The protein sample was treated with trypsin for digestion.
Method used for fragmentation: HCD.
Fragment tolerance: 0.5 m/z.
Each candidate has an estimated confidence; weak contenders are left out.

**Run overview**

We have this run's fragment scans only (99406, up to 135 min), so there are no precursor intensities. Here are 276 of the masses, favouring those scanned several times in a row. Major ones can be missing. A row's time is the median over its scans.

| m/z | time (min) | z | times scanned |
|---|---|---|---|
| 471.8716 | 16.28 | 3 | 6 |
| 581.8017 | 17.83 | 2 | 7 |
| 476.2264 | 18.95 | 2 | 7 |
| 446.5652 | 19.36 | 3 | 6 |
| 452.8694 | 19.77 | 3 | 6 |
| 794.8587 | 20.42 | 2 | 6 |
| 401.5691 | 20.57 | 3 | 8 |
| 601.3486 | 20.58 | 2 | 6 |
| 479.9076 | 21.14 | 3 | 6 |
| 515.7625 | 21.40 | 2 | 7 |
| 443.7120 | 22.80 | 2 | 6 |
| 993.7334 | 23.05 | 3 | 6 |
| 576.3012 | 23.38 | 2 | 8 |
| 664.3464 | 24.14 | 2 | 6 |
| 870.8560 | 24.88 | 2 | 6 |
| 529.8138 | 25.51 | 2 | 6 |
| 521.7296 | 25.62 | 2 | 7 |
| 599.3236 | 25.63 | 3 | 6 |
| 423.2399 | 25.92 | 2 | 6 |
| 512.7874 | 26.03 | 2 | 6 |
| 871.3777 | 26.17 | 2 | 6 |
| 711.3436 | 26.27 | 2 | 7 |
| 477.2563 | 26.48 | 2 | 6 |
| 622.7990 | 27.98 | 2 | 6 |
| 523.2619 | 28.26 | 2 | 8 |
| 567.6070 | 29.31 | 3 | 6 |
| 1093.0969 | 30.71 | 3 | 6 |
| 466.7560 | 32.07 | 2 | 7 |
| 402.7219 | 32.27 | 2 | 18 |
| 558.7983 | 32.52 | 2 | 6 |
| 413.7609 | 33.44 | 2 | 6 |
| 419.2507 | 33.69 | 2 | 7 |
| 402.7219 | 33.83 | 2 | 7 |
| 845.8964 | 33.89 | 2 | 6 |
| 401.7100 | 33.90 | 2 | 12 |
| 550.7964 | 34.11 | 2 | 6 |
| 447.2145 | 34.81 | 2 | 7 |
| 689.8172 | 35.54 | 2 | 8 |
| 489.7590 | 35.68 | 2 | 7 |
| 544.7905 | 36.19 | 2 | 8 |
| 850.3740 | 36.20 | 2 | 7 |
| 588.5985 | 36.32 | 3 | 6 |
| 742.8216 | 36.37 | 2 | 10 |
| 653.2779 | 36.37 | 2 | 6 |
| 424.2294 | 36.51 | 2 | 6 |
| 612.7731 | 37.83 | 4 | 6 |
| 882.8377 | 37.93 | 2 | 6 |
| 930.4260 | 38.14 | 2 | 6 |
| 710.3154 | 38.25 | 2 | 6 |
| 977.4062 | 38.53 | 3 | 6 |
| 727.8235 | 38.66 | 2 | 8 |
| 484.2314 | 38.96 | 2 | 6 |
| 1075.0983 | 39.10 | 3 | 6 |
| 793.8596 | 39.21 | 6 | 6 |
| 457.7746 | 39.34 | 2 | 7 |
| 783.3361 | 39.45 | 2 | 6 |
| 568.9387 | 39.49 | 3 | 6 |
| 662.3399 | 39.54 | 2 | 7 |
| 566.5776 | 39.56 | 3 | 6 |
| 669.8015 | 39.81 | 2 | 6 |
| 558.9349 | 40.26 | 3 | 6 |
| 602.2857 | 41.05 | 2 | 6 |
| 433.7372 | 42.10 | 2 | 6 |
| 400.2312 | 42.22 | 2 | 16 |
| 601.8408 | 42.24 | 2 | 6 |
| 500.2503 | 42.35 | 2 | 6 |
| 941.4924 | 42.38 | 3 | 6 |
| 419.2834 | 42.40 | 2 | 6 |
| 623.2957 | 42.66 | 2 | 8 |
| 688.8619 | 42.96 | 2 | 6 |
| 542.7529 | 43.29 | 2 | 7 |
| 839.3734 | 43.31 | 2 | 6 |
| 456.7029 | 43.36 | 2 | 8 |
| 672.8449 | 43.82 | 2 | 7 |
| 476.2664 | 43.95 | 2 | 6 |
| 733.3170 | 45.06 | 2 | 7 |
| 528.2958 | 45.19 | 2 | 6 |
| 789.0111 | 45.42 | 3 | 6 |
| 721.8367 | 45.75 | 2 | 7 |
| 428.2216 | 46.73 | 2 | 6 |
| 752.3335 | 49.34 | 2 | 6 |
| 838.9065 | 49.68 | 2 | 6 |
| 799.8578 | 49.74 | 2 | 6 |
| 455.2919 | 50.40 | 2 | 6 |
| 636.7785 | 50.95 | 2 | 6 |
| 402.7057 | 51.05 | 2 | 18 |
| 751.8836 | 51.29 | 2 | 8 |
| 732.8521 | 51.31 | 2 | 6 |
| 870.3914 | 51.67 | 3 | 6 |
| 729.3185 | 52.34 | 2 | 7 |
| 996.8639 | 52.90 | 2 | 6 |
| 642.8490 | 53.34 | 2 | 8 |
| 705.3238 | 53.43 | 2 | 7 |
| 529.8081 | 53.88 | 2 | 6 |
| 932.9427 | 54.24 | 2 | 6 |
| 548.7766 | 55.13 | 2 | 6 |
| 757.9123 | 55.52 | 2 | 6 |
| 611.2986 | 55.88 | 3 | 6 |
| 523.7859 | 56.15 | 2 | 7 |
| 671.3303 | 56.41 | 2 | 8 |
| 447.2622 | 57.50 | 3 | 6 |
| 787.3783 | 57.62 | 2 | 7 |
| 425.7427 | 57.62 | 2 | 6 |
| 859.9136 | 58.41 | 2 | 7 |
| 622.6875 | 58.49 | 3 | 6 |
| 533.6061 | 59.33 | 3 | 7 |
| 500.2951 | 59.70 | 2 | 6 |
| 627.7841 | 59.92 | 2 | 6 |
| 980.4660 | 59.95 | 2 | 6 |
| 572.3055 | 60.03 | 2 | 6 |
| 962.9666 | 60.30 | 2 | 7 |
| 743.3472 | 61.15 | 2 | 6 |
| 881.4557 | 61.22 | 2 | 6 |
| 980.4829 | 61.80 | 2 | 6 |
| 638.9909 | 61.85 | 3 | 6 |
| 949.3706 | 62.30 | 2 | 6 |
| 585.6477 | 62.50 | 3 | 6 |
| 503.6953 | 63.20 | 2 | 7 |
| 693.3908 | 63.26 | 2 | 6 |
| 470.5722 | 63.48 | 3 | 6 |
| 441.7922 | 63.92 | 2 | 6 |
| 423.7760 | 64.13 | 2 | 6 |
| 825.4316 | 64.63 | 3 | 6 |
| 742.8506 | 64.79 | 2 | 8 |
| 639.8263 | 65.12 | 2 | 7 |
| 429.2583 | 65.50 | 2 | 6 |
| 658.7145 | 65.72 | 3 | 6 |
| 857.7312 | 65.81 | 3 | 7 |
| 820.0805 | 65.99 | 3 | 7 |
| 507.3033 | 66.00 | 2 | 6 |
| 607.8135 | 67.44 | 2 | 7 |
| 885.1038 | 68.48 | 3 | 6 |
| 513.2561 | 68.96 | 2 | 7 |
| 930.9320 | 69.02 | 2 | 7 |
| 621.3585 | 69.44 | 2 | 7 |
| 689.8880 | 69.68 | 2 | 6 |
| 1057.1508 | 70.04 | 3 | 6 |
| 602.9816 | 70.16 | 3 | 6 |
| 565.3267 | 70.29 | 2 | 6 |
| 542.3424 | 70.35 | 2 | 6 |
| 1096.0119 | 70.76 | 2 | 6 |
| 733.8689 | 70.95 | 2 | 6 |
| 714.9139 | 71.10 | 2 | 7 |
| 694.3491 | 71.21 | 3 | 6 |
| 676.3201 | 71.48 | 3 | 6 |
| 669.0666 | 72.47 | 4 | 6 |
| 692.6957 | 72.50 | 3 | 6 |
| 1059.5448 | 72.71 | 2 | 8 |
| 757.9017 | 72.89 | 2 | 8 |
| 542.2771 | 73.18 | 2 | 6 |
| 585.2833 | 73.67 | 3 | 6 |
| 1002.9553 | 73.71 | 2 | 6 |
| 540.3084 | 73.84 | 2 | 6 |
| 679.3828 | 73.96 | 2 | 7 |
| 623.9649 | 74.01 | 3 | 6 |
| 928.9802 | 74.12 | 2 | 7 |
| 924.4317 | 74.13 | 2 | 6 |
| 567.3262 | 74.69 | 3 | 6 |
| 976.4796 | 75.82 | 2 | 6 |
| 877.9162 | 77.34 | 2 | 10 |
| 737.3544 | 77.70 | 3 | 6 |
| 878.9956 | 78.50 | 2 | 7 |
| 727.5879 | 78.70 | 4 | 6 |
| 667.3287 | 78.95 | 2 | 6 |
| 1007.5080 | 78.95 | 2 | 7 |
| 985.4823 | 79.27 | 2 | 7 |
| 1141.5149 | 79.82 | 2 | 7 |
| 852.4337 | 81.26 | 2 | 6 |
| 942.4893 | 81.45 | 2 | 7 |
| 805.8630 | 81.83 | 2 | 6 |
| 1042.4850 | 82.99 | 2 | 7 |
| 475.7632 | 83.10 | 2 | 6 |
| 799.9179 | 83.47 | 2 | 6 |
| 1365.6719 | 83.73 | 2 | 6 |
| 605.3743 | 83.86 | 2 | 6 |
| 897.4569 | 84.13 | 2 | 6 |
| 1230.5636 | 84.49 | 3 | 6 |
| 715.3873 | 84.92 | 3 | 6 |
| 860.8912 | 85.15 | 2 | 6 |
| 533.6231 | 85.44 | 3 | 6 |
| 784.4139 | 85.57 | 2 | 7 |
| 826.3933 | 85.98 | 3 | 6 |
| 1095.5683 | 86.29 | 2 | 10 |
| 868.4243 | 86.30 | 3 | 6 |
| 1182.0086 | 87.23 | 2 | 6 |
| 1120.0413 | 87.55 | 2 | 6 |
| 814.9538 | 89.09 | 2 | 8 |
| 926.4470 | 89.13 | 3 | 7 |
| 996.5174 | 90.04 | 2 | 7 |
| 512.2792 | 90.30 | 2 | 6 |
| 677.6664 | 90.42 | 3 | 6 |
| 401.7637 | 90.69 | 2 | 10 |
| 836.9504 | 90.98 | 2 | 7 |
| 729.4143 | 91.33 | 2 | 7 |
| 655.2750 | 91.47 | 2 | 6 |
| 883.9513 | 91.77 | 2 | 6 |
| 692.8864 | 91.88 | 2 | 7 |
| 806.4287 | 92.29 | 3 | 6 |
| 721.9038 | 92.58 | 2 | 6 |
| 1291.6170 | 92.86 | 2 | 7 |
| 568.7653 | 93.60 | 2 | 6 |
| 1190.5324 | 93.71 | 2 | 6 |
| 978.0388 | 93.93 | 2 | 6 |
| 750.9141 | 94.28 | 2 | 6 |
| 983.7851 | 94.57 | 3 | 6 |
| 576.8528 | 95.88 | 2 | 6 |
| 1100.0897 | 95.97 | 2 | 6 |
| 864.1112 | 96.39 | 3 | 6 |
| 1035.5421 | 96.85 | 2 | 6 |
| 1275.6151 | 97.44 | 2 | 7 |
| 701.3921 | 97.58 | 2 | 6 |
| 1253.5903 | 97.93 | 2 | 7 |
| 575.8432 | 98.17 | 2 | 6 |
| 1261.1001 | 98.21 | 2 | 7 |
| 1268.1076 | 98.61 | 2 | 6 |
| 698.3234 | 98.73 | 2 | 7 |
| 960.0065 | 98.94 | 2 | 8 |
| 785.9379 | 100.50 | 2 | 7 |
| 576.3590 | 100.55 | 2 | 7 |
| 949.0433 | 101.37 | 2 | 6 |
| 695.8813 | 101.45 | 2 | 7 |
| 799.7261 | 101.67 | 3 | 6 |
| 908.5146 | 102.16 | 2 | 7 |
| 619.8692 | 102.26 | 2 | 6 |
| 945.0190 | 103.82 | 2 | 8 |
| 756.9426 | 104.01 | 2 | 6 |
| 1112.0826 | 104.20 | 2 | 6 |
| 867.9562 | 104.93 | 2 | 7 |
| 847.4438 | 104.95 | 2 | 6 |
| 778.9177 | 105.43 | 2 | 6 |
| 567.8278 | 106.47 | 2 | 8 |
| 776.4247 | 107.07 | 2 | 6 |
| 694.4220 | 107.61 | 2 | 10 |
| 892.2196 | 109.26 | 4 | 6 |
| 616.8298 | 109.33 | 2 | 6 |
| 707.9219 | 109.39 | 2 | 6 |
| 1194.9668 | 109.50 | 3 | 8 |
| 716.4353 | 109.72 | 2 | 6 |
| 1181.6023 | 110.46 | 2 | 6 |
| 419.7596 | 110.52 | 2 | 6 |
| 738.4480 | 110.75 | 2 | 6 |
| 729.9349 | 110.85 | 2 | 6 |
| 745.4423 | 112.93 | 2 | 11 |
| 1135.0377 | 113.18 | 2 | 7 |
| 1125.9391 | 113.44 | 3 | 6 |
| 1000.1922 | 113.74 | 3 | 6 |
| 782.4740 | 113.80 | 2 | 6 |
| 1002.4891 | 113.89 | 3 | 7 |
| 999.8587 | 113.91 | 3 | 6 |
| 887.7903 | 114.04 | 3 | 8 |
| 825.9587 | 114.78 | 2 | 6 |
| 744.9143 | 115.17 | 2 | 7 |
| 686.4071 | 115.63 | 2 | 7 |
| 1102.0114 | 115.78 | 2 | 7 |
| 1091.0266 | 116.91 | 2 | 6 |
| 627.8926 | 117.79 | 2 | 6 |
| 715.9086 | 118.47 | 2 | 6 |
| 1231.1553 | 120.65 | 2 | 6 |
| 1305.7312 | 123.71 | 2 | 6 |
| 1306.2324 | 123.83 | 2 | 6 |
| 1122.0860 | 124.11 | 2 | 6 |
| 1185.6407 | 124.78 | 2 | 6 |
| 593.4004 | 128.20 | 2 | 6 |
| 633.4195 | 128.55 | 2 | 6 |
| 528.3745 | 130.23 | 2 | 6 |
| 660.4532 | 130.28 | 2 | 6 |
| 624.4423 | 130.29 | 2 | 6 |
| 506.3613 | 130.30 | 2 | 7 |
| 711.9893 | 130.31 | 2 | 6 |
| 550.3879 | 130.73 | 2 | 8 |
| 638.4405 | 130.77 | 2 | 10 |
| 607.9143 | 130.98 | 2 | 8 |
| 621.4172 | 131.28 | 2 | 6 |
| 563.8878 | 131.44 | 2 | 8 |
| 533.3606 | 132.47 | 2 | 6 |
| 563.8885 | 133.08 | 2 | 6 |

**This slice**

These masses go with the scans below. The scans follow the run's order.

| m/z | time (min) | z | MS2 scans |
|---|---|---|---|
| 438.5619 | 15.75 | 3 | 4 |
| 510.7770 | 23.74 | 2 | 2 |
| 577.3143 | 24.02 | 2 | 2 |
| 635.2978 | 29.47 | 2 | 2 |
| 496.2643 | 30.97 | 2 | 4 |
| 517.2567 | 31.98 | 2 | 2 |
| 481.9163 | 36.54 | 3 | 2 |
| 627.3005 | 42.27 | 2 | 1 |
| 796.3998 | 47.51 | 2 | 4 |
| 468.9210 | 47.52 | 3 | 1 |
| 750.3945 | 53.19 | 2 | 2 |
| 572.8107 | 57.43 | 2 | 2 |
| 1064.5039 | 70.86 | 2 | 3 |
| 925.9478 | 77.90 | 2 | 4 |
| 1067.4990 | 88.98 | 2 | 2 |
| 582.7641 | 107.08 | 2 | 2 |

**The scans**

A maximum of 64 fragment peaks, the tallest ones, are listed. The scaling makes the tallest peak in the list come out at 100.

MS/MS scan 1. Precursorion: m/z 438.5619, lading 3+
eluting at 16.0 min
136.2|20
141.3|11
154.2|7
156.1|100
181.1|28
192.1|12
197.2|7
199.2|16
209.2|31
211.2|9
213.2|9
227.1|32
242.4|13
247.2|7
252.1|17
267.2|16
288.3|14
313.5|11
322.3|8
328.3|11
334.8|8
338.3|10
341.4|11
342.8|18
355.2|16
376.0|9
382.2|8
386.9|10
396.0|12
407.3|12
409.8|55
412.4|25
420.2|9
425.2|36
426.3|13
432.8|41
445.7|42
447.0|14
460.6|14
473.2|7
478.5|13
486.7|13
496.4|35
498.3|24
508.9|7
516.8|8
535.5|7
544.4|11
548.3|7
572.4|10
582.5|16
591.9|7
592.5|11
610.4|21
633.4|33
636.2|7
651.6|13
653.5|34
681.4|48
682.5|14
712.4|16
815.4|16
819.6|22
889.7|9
Proposed sequence: RAPSPTAHAPTAH - 99%
Peak assignments: {"156.1": "y1", "209.2": "y2-H2O", "211.2": "b2-NH3", "213.2": "y4++", "227.1": "y2", "328.3": "y3", "341.4": "b7++", "407.3": "y4-H2O", "409.8": "b8++", "425.2": "y4", "426.3": "y4 13C", "432.8": "prec-H2O+++", "445.7": "b9++", "496.4": "y5", "535.5": "b11-H2O++", "610.4": "b6", "633.4": "y6", "681.4": "b7", "682.5": "b7 13C"}

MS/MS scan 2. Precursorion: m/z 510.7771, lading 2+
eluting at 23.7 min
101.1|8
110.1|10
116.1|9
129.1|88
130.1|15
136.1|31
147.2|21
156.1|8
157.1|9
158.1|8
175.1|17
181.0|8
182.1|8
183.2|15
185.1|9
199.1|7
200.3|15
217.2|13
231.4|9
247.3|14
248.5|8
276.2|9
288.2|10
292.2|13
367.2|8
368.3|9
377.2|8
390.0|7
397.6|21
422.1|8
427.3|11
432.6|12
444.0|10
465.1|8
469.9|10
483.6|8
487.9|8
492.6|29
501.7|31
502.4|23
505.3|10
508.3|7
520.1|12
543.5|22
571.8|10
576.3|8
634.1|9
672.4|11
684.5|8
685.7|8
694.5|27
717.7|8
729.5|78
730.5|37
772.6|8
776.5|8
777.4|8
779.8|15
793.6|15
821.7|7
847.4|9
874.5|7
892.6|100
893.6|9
Proposed sequence: KYGEGTPLR - 99%
Peak assignments: {"101.1": "a1", "136.1": "imm Y", "157.1": "y1-H2O", "175.1": "y1", "288.2": "y2", "292.2": "b2", "368.3": "y3-NH3", "501.7": "prec-H2O++", "543.5": "y5", "672.4": "y6", "729.5": "y7", "730.5": "y7 13C", "874.5": "y8-H2O", "892.6": "y8", "893.6": "y8 13C"}

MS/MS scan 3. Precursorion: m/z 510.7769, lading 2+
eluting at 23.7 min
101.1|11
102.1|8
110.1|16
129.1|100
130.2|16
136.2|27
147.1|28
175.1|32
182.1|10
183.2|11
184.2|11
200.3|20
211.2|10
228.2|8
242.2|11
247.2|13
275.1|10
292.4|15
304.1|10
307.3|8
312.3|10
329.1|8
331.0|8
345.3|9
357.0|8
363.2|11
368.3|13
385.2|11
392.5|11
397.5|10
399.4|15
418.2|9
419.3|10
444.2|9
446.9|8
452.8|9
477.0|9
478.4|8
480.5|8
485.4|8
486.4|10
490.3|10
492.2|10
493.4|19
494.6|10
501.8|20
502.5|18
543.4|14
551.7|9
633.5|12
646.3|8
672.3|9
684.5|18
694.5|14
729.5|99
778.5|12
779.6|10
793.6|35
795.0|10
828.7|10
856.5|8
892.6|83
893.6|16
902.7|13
Same precursor as scan 2 and at about the same time. The peaks in common include that scan's b2, y1, y5, y7 and y8.
Proposed sequence: KYGEGTPLR - 99%
Peak assignments: {"136.2": "imm Y", "175.1": "y1", "292.4": "b2", "368.3": "y3-NH3", "385.2": "y3", "446.9": "y8++", "478.4": "b4", "486.4": "y4", "543.4": "y5", "729.5": "y7", "892.6": "y8", "893.6": "y8 13C"}

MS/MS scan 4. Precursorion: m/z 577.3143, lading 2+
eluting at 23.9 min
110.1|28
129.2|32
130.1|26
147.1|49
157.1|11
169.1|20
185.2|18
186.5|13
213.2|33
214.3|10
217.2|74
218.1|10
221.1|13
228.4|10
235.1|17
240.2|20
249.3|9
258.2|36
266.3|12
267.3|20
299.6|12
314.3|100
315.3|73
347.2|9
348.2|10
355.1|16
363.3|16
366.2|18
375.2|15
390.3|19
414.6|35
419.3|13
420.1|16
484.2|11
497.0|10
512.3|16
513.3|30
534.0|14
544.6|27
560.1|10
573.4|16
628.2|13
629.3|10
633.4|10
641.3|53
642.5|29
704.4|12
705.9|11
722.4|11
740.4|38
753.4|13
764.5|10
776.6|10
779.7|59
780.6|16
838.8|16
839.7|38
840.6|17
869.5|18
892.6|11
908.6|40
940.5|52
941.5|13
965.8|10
Proposed sequence: STSVHEVPAVK - 99%
Peak assignments: {"110.1": "imm H", "129.2": "y1-H2O", "147.1": "y1", "258.2": "b3-H2O", "347.2": "a4", "375.2": "b4", "390.3": "y7++", "414.6": "y4", "512.3": "b5", "513.3": "y5", "534.0": "y10++", "641.3": "b6", "722.4": "b7-H2O", "740.4": "b7", "779.7": "y7", "780.6": "y7 13C", "908.6": "b9", "965.8": "y9"}

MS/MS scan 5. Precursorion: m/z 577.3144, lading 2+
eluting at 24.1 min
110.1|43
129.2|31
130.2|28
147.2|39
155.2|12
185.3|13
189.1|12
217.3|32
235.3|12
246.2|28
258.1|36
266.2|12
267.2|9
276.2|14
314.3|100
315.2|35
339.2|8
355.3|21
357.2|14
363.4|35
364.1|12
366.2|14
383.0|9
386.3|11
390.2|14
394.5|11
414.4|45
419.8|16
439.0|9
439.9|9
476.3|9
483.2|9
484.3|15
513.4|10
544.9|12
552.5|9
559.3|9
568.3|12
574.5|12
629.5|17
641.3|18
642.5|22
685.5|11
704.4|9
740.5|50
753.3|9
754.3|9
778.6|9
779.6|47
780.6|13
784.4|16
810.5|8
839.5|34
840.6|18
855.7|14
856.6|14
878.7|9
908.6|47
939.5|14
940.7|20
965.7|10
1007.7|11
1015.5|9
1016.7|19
Same precursor as scan 4 and at about the same time. The peaks in common include scan 4's b6, b7, b9, y1, y4, y5, y7 and y9.
Proposed sequence: STSVHEVPAVK - 99%
Peak assignments: {"110.1": "imm H", "129.2": "y1-H2O", "147.2": "y1", "189.1": "b2", "246.2": "y2", "276.2": "b3", "357.2": "b4-H2O", "414.4": "y4", "484.3": "a5", "513.4": "y5", "568.3": "prec-H2O++", "641.3": "b6", "642.5": "y6", "740.5": "b7", "779.6": "y7", "780.6": "y7 13C", "878.7": "y8", "908.6": "b9", "965.7": "y9", "1007.7": "b10"}

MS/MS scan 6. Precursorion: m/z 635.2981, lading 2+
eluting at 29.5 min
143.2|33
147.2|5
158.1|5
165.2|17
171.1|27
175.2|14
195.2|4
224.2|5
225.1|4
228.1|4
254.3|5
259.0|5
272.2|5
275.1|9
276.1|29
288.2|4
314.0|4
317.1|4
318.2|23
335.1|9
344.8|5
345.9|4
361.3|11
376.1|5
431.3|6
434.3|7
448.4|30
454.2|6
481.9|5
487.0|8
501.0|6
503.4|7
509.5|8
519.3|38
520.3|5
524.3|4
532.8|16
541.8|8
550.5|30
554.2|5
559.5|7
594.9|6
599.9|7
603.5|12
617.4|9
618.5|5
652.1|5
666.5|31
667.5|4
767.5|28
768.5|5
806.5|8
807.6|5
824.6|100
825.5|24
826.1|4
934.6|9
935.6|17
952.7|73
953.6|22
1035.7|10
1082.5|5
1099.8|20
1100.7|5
Proposed sequence: AVM(+15.99)QGTFASGER - 99%
Peak assignments: {"143.2": "a2", "158.1": "y1-NH3", "171.1": "b2", "175.2": "y1", "318.2": "b3", "361.3": "y3", "431.3": "y4-NH3", "448.4": "y4", "503.4": "b5", "519.3": "y5", "520.3": "y5 13C", "550.5": "y10++", "599.9": "y11++", "666.5": "y6", "667.5": "y6 13C", "767.5": "y7", "768.5": "y7 13C", "806.5": "y8-H2O", "824.6": "y8", "825.5": "y8 13C", "934.6": "y9-H2O", "935.6": "y9-NH3", "952.7": "y9", "953.6": "y9 13C", "1099.8": "y10", "1100.7": "y10 13C"}

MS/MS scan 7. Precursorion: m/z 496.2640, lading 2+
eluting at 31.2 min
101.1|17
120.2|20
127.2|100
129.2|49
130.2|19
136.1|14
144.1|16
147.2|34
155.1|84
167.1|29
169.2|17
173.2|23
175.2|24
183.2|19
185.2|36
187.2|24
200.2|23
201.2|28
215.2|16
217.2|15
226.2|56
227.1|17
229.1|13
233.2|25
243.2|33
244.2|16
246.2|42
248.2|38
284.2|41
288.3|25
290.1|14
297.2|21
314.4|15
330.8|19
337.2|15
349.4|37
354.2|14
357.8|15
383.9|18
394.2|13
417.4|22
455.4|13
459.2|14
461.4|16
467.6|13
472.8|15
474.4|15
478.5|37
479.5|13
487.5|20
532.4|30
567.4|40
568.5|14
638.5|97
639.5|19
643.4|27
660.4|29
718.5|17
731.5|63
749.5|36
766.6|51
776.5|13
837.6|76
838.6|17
Proposed sequence: GPAQAAFTTK - 99%
Peak assignments: {"120.2": "imm F", "127.2": "a2", "129.2": "y1-H2O", "147.2": "y1", "155.1": "b2", "226.2": "b3", "248.2": "y2", "284.2": "y5++", "337.2": "b4-NH3", "349.4": "y3", "354.2": "b4", "383.9": "y7++", "487.5": "prec-H2O++", "567.4": "y5", "568.5": "y5 13C", "638.5": "y6", "639.5": "y6 13C", "643.4": "b7", "766.6": "y7", "837.6": "y8", "838.6": "y8 13C"}

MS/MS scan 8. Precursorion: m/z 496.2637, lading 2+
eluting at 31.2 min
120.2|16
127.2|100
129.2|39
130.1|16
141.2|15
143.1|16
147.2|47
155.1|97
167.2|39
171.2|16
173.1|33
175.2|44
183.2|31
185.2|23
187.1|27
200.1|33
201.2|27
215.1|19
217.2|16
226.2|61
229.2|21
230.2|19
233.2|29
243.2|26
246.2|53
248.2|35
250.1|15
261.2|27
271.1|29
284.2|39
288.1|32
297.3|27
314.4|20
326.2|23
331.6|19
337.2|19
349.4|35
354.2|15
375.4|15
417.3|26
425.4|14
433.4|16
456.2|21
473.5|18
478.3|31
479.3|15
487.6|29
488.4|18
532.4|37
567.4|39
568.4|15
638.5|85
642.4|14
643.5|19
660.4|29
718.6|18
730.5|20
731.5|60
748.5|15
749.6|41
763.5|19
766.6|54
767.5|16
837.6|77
The same precursor as scan 7 and at about the same time. Recurring here: that scan's y1, y2, y3, y5, y5++, y6, y7 and y8.
Proposed sequence: GPAQAAFTTK - 99%
Peak assignments: {"120.2": "imm F", "127.2": "a2", "129.2": "y1-H2O", "147.2": "y1", "155.1": "b2", "226.2": "b3", "248.2": "y2", "284.2": "y5++", "326.2": "a4", "337.2": "b4-NH3", "349.4": "y3", "354.2": "b4", "425.4": "b5", "478.3": "b6-H2O or y4-H2O", "487.6": "prec-H2O++", "567.4": "y5", "568.4": "y5 13C", "638.5": "y6", "643.5": "b7", "748.5": "y7-H2O", "766.6": "y7", "767.5": "y7 13C", "837.6": "y8"}

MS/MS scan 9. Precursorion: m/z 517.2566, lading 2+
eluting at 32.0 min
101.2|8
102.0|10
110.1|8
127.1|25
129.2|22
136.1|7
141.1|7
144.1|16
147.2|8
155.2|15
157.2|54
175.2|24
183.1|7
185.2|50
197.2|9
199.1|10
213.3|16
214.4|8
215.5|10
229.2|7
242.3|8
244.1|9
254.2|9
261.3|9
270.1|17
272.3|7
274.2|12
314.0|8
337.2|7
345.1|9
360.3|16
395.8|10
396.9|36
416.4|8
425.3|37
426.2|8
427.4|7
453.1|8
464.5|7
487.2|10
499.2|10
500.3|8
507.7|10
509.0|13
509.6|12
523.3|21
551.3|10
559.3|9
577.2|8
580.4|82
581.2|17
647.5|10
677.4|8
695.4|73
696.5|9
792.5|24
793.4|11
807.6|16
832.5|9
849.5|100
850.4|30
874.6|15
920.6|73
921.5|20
Proposed sequence: IAGPDGYNAR - 99%
Peak assignments: {"136.1": "imm Y", "157.2": "a2 or y1-H2O", "175.2": "y1", "185.2": "b2", "229.2": "y2-NH3", "242.3": "b3", "360.3": "y3", "396.9": "y7++", "416.4": "y8-H2O++", "425.3": "y8++", "523.3": "y4", "580.4": "y5", "581.2": "y5 13C", "677.4": "y6-H2O", "695.4": "y6", "696.5": "y6 13C", "792.5": "y7", "793.4": "y7 13C", "832.5": "y8-NH3", "849.5": "y8", "850.4": "y8 13C", "920.6": "y9", "921.5": "y9 13C"}

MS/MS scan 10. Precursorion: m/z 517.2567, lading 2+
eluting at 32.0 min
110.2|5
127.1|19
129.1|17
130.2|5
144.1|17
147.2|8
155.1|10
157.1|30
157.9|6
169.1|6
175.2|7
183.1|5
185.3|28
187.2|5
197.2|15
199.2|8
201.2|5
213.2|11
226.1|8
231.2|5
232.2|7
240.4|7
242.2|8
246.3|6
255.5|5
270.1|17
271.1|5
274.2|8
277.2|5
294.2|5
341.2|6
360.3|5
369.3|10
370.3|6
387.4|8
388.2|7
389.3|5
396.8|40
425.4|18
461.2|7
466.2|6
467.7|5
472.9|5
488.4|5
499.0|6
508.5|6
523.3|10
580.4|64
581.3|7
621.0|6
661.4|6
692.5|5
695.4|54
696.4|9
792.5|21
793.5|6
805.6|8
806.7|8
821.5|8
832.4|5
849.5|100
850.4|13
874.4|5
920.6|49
Same precursor as scan 9 and at about the same time. The peaks in common include that scan's y4, y5, y6, y7, y7++, y8, y8++ and y9.
Proposed sequence: IAGPDGYNAR - 99%
Peak assignments: {"157.1": "a2 or y1-H2O", "175.2": "y1", "185.3": "b2", "242.2": "b3", "246.3": "y2", "360.3": "y3", "396.8": "y7++", "425.4": "y8++", "523.3": "y4", "580.4": "y5", "581.3": "y5 13C", "695.4": "y6", "696.4": "y6 13C", "792.5": "y7", "793.5": "y7 13C", "832.4": "y8-NH3", "849.5": "y8", "850.4": "y8 13C", "920.6": "y9"}

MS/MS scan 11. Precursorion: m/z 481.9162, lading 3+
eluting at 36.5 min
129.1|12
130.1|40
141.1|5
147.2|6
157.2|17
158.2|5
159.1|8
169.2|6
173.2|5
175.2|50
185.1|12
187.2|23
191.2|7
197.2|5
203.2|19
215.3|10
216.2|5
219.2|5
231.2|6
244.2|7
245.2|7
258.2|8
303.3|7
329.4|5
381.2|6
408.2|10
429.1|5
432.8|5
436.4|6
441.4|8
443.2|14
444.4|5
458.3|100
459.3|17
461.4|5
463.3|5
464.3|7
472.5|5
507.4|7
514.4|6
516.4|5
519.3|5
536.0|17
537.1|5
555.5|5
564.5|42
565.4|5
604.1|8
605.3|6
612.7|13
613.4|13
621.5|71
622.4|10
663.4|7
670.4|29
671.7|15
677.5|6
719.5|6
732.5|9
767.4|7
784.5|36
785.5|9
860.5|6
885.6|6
Proposed sequence: TTNGPFRPDPVSR - 99%
Peak assignments: {"157.2": "y1-H2O", "175.2": "y1", "185.1": "b2-H2O", "203.2": "b2", "244.2": "y2-H2O", "245.2": "y2-NH3", "436.4": "b8++", "443.2": "a5", "458.3": "y4", "459.3": "y4 13C", "536.0": "y9++", "564.5": "y10++", "621.5": "y11++", "670.4": "y6"}

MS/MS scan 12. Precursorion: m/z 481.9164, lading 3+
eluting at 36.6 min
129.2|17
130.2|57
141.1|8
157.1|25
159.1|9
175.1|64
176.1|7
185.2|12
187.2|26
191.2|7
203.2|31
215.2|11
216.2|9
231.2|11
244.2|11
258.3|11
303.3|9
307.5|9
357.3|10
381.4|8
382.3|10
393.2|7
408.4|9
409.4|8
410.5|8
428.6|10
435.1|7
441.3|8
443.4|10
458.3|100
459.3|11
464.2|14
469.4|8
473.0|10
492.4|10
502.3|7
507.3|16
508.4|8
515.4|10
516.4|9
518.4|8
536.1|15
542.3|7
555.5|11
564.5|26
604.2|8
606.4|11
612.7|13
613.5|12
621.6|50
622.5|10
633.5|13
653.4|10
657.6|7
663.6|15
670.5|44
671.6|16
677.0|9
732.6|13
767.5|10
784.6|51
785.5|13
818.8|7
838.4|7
The same precursor as scan 11 and at about the same time. Shared peaks include that scan's b2, y1, y4, y6, y9++, y10++ and y11++.
Proposed sequence: TTNGPFRPDPVSR - 99%
Peak assignments: {"157.1": "y1-H2O", "175.1": "y1", "185.2": "b2-H2O", "203.2": "b2", "244.2": "y2-H2O", "441.3": "y4-NH3", "458.3": "y4", "459.3": "y4 13C", "536.1": "y9++", "542.3": "b10++", "564.5": "y10++", "621.6": "y11++", "670.5": "y6", "671.6": "y6 13C"}

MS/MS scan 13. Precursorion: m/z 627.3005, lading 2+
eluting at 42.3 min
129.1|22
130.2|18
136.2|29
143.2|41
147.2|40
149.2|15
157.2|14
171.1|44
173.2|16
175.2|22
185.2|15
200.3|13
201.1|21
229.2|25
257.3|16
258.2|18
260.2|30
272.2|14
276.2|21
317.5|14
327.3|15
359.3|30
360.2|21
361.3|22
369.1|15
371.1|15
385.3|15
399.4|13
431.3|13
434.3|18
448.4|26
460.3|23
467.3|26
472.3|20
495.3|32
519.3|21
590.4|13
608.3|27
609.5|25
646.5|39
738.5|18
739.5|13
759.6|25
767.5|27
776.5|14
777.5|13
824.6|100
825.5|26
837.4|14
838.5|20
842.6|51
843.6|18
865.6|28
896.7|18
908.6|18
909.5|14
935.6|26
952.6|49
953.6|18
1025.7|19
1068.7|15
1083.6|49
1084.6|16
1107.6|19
Relative to scan 6, the neutral mass is about 16.00 Da lighter. The peaks in common include that scan's b2, y1, y3, y4, y5, y7, y8 and y9. Shifted by that mass: that scan's y10 to 1083.6.
Proposed sequence: AVMQGTFASGER - 99%
Peak assignments: {"143.2": "a2", "157.2": "y1-H2O", "171.1": "b2", "175.2": "y1", "361.3": "y3", "431.3": "y4-NH3", "448.4": "y4", "519.3": "y5", "767.5": "y7", "824.6": "y8", "825.5": "y8 13C", "952.6": "y9", "953.6": "y9 13C", "1083.6": "y10", "1084.6": "y10 13C"}

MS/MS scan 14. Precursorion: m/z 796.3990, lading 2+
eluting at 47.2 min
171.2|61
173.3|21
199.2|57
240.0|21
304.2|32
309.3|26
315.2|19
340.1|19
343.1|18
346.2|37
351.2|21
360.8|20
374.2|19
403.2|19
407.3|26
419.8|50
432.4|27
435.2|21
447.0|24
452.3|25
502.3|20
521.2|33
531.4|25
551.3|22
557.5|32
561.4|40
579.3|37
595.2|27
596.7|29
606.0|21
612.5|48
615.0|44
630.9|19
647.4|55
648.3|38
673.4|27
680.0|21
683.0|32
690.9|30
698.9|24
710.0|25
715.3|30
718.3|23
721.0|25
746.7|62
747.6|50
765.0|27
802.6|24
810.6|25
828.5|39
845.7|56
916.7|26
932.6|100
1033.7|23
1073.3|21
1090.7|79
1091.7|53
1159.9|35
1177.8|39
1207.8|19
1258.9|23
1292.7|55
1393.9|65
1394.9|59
Proposed sequence: VVTDSGTSVVSDVNGR - 99%
Peak assignments: {"171.2": "a2", "199.2": "b2", "346.2": "y3", "502.3": "b5", "531.4": "a6", "647.4": "y6", "746.7": "y7", "828.5": "b9-H2O or y8-NH3", "845.7": "y8", "932.6": "y9", "1033.7": "y10", "1090.7": "y11", "1091.7": "y11 13C", "1177.8": "y12", "1292.7": "y13", "1393.9": "y14", "1394.9": "y14 13C"}

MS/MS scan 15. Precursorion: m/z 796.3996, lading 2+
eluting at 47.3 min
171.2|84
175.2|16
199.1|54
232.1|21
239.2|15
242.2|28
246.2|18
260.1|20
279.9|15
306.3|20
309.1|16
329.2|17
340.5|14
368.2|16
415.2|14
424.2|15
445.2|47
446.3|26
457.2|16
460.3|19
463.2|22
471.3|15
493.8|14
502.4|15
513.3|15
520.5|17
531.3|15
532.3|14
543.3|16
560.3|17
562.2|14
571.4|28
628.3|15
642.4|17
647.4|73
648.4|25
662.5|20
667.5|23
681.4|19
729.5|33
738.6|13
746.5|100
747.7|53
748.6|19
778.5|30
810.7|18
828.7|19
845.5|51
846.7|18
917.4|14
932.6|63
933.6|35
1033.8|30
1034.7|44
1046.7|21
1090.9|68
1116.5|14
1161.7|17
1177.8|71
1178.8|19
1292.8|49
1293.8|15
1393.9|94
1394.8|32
The same precursor as scan 14 and at about the same time. Recurring here: that scan's y7, y8, y9, y10, y11, y12, y13 and y14.
Proposed sequence: VVTDSGTSVVSDVNGR - 99%
Peak assignments: {"171.2": "a2", "175.2": "y1", "199.1": "b2", "232.1": "y2", "415.2": "b4", "445.2": "y4", "502.4": "b5", "531.3": "a6", "543.3": "y5-NH3", "560.3": "y5", "642.4": "b7-H2O", "647.4": "y6", "648.4": "y6 13C", "729.5": "b8-H2O or y7-NH3", "746.5": "y7", "747.7": "y7 13C", "828.7": "b9-H2O or y8-NH3", "845.5": "y8", "932.6": "y9", "933.6": "y9 13C", "1033.8": "y10", "1090.9": "y11", "1177.8": "y12", "1178.8": "y12 13C", "1292.8": "y13", "1293.8": "y13 13C", "1393.9": "y14", "1394.8": "y14 13C"}

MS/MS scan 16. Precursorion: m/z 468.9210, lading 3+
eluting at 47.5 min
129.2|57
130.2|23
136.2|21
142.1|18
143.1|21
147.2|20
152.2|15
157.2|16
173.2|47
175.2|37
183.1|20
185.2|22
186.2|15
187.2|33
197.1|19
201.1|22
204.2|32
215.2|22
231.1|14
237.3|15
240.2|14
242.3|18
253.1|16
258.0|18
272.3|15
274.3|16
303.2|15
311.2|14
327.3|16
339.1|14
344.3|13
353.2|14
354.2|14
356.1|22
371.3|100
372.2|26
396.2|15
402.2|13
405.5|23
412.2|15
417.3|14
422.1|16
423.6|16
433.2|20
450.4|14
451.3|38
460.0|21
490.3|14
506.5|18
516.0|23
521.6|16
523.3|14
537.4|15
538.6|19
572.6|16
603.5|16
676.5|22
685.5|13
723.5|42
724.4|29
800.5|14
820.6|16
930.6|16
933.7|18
Proposed sequence: VTFKEDNSLPVR - 99%
Peak assignments: {"157.2": "y1-H2O", "173.2": "a2", "175.2": "y1", "183.1": "b2-H2O", "201.1": "b2", "274.3": "y2", "303.2": "b5++", "371.3": "y3", "372.2": "y3 13C", "685.5": "y6", "800.5": "y7"}

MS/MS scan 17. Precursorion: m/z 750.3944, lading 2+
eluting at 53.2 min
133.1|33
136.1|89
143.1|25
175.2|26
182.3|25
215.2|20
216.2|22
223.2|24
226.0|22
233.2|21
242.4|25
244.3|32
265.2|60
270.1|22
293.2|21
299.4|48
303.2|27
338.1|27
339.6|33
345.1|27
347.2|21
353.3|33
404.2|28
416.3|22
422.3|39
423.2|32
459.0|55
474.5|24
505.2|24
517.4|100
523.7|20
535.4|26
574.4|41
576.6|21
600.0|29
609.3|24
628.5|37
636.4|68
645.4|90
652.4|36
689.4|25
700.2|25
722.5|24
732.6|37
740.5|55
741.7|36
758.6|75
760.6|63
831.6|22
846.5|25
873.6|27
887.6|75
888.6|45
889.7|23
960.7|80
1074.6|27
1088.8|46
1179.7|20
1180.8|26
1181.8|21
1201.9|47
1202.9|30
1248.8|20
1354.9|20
Proposed sequence: QAVIQEAEASGQIR - 98%
Peak assignments: {"175.2": "y1", "182.3": "b2-H2O", "299.4": "b3", "416.3": "y3 or y8++", "652.4": "b6-NH3", "722.5": "b7-H2O", "740.5": "b7", "760.6": "y7", "831.6": "y8", "960.7": "y9", "1088.8": "y10", "1201.9": "y11", "1202.9": "y11 13C", "1354.9": "y13-NH3"}

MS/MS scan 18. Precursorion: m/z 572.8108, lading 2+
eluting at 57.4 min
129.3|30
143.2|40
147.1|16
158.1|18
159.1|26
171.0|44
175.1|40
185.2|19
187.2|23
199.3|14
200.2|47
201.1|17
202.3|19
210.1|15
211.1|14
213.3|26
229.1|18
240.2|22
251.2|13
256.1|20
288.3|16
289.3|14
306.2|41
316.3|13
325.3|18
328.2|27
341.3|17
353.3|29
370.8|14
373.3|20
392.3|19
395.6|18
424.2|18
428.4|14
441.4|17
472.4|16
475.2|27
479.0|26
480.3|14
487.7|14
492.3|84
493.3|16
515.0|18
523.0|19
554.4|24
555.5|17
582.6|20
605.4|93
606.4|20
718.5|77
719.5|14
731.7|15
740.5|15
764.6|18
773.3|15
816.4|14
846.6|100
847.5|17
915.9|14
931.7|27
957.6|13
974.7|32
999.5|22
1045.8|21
Proposed sequence: VAQQLLGEMR - 99%
Peak assignments: {"143.2": "a2", "158.1": "y1-NH3", "171.0": "b2", "175.1": "y1", "288.3": "y2-H2O", "306.2": "y2", "475.2": "y4-NH3", "492.3": "y4", "493.3": "y4 13C", "605.4": "y5", "606.4": "y5 13C", "718.5": "y6", "719.5": "y6 13C", "846.6": "y7", "847.5": "y7 13C", "957.6": "y8-NH3", "974.7": "y8", "1045.8": "y9"}

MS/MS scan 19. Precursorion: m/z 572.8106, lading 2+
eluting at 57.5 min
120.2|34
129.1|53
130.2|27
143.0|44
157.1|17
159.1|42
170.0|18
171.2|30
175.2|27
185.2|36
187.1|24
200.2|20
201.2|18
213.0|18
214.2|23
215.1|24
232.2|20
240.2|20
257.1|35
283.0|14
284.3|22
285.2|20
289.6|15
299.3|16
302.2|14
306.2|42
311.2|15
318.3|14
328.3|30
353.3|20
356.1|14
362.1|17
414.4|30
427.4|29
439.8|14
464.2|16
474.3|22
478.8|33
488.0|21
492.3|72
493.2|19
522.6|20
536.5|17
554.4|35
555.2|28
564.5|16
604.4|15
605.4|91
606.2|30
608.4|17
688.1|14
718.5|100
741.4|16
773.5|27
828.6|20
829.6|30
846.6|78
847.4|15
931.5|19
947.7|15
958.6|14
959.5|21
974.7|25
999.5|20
The same precursor as scan 18 and at about the same time. The peaks in common include that scan's b2, y1, y2, y4, y5, y6, y7 and y8.
Proposed sequence: VAQQLLGEMR - 99%
Peak assignments: {"157.1": "y1-H2O", "171.2": "b2", "175.2": "y1", "299.3": "b3", "306.2": "y2", "427.4": "b4", "474.3": "y4-H2O", "488.0": "y8++", "492.3": "y4", "493.2": "y4 13C", "605.4": "y5", "606.2": "y5 13C", "718.5": "y6", "828.6": "y7-H2O", "846.6": "y7", "847.4": "y7 13C", "974.7": "y8"}

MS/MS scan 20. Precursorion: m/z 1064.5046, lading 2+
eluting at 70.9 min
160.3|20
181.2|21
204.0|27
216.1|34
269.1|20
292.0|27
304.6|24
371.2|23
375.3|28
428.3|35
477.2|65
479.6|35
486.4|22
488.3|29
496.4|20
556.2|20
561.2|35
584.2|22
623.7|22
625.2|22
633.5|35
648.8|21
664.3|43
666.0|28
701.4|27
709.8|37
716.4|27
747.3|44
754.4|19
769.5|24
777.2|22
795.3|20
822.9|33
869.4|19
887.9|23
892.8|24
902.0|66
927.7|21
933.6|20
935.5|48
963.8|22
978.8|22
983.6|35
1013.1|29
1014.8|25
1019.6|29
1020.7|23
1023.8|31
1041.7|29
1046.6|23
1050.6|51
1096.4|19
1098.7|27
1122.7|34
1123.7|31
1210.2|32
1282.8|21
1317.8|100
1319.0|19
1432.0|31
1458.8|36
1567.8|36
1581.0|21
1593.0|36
Proposed sequence: VYTDGAGM(+15.99)PGIFAVQQDASGK - 90%
Peak assignments: {"204.0": "y2", "477.2": "y5", "479.6": "b4", "664.3": "b7", "716.4": "y7-NH3", "933.6": "y19++", "1050.6": "y10", "1317.8": "y13", "1593.0": "y16"}

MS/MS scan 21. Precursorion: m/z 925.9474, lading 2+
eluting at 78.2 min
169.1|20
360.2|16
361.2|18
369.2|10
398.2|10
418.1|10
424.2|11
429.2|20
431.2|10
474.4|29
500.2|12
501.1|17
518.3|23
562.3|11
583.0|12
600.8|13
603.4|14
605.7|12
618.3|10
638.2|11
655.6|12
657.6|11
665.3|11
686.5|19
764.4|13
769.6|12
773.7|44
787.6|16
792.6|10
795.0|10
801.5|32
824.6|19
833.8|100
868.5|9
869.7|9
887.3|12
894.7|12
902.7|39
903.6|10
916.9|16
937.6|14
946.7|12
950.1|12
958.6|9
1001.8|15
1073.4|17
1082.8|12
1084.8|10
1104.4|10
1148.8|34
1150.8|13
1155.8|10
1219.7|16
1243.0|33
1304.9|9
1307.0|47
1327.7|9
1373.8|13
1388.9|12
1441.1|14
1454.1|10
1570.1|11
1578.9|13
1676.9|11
Proposed sequence: ANPDM(+15.99)SAM(+15.99)VEGIELTLK - 99%
Peak assignments: {"169.1": "b2-NH3", "361.2": "y3", "398.2": "b4", "474.4": "y4", "603.4": "y5", "686.5": "b7-NH3", "773.7": "y7", "833.8": "y15++", "902.7": "y8", "903.6": "y8 13C", "916.9": "prec-H2O++", "1001.8": "y9", "1148.8": "y10", "1219.7": "y11", "1307.0": "y12", "1454.1": "y13"}

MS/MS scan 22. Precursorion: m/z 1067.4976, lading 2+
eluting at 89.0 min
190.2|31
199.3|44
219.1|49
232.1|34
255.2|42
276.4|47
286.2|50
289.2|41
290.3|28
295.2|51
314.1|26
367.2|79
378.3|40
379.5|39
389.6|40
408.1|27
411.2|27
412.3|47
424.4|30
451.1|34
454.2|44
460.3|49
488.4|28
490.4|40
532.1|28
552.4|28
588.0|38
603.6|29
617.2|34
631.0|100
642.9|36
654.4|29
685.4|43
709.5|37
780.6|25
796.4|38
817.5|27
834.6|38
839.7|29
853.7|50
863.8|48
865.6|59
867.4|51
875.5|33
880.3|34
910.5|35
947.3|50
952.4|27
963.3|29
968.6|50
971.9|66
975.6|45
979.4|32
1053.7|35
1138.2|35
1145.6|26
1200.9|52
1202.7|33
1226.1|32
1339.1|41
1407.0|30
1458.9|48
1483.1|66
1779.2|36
Proposed sequence: DPTATM(+15.99)YEQLTYSEVLEK - 98%
Peak assignments: {"276.4": "y2", "286.2": "a3", "314.1": "b3", "367.2": "b4-H2O", "389.6": "y3", "488.4": "y4", "796.4": "b7", "867.4": "y7", "875.5": "y14++", "968.6": "y8", "1053.7": "b9", "1339.1": "y11"}

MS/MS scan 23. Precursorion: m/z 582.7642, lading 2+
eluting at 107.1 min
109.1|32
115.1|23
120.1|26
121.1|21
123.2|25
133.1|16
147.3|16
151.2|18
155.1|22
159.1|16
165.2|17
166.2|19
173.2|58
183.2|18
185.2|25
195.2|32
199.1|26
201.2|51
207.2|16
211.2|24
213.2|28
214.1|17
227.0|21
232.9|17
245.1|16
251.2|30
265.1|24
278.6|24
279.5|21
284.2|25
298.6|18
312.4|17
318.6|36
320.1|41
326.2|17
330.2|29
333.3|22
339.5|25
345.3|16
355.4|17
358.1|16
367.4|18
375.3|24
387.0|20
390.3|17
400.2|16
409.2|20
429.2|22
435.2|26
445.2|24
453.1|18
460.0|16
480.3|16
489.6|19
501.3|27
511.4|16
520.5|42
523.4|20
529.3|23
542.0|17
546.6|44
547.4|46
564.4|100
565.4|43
Proposed sequence: SIEVDWDPGF - 75%
Peak assignments: {"120.1": "imm F", "159.1": "imm W", "166.2": "y1", "173.2": "a2", "183.2": "b2-H2O", "201.2": "b2", "320.1": "y3", "330.2": "b3", "429.2": "b4", "435.2": "y4"}

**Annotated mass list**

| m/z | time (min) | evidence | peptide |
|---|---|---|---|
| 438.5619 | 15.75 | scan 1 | RAPSPTAHAPTAH |
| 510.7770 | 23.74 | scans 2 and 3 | KYGEGTPLR |
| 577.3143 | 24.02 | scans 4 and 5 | STSVHEVPAVK |
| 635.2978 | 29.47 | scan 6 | AVM(+15.99)QGTFASGER |
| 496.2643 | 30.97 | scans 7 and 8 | GPAQAAFTTK |
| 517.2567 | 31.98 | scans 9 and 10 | IAGPDGYNAR |
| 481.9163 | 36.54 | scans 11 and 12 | TTNGPFRPDPVSR |
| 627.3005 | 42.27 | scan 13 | AVMQGTFASGER |
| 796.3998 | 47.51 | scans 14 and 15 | VVTDSGTSVVSDVNGR |
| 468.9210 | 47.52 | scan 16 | VTFKEDNSLPVR |
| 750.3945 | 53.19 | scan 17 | QAVIQEAEASGQIR |
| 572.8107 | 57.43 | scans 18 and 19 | VAQQLLGEMR |
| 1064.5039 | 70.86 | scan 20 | VYTDGAGM(+15.99)PGIFAVQQDASGK |
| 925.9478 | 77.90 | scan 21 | ANPDM(+15.99)SAM(+15.99)VEGIELTLK |
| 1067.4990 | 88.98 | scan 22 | DPTATM(+15.99)YEQLTYSEVLEK |
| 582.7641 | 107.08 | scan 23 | SIEVDWDPGF (uncertain) |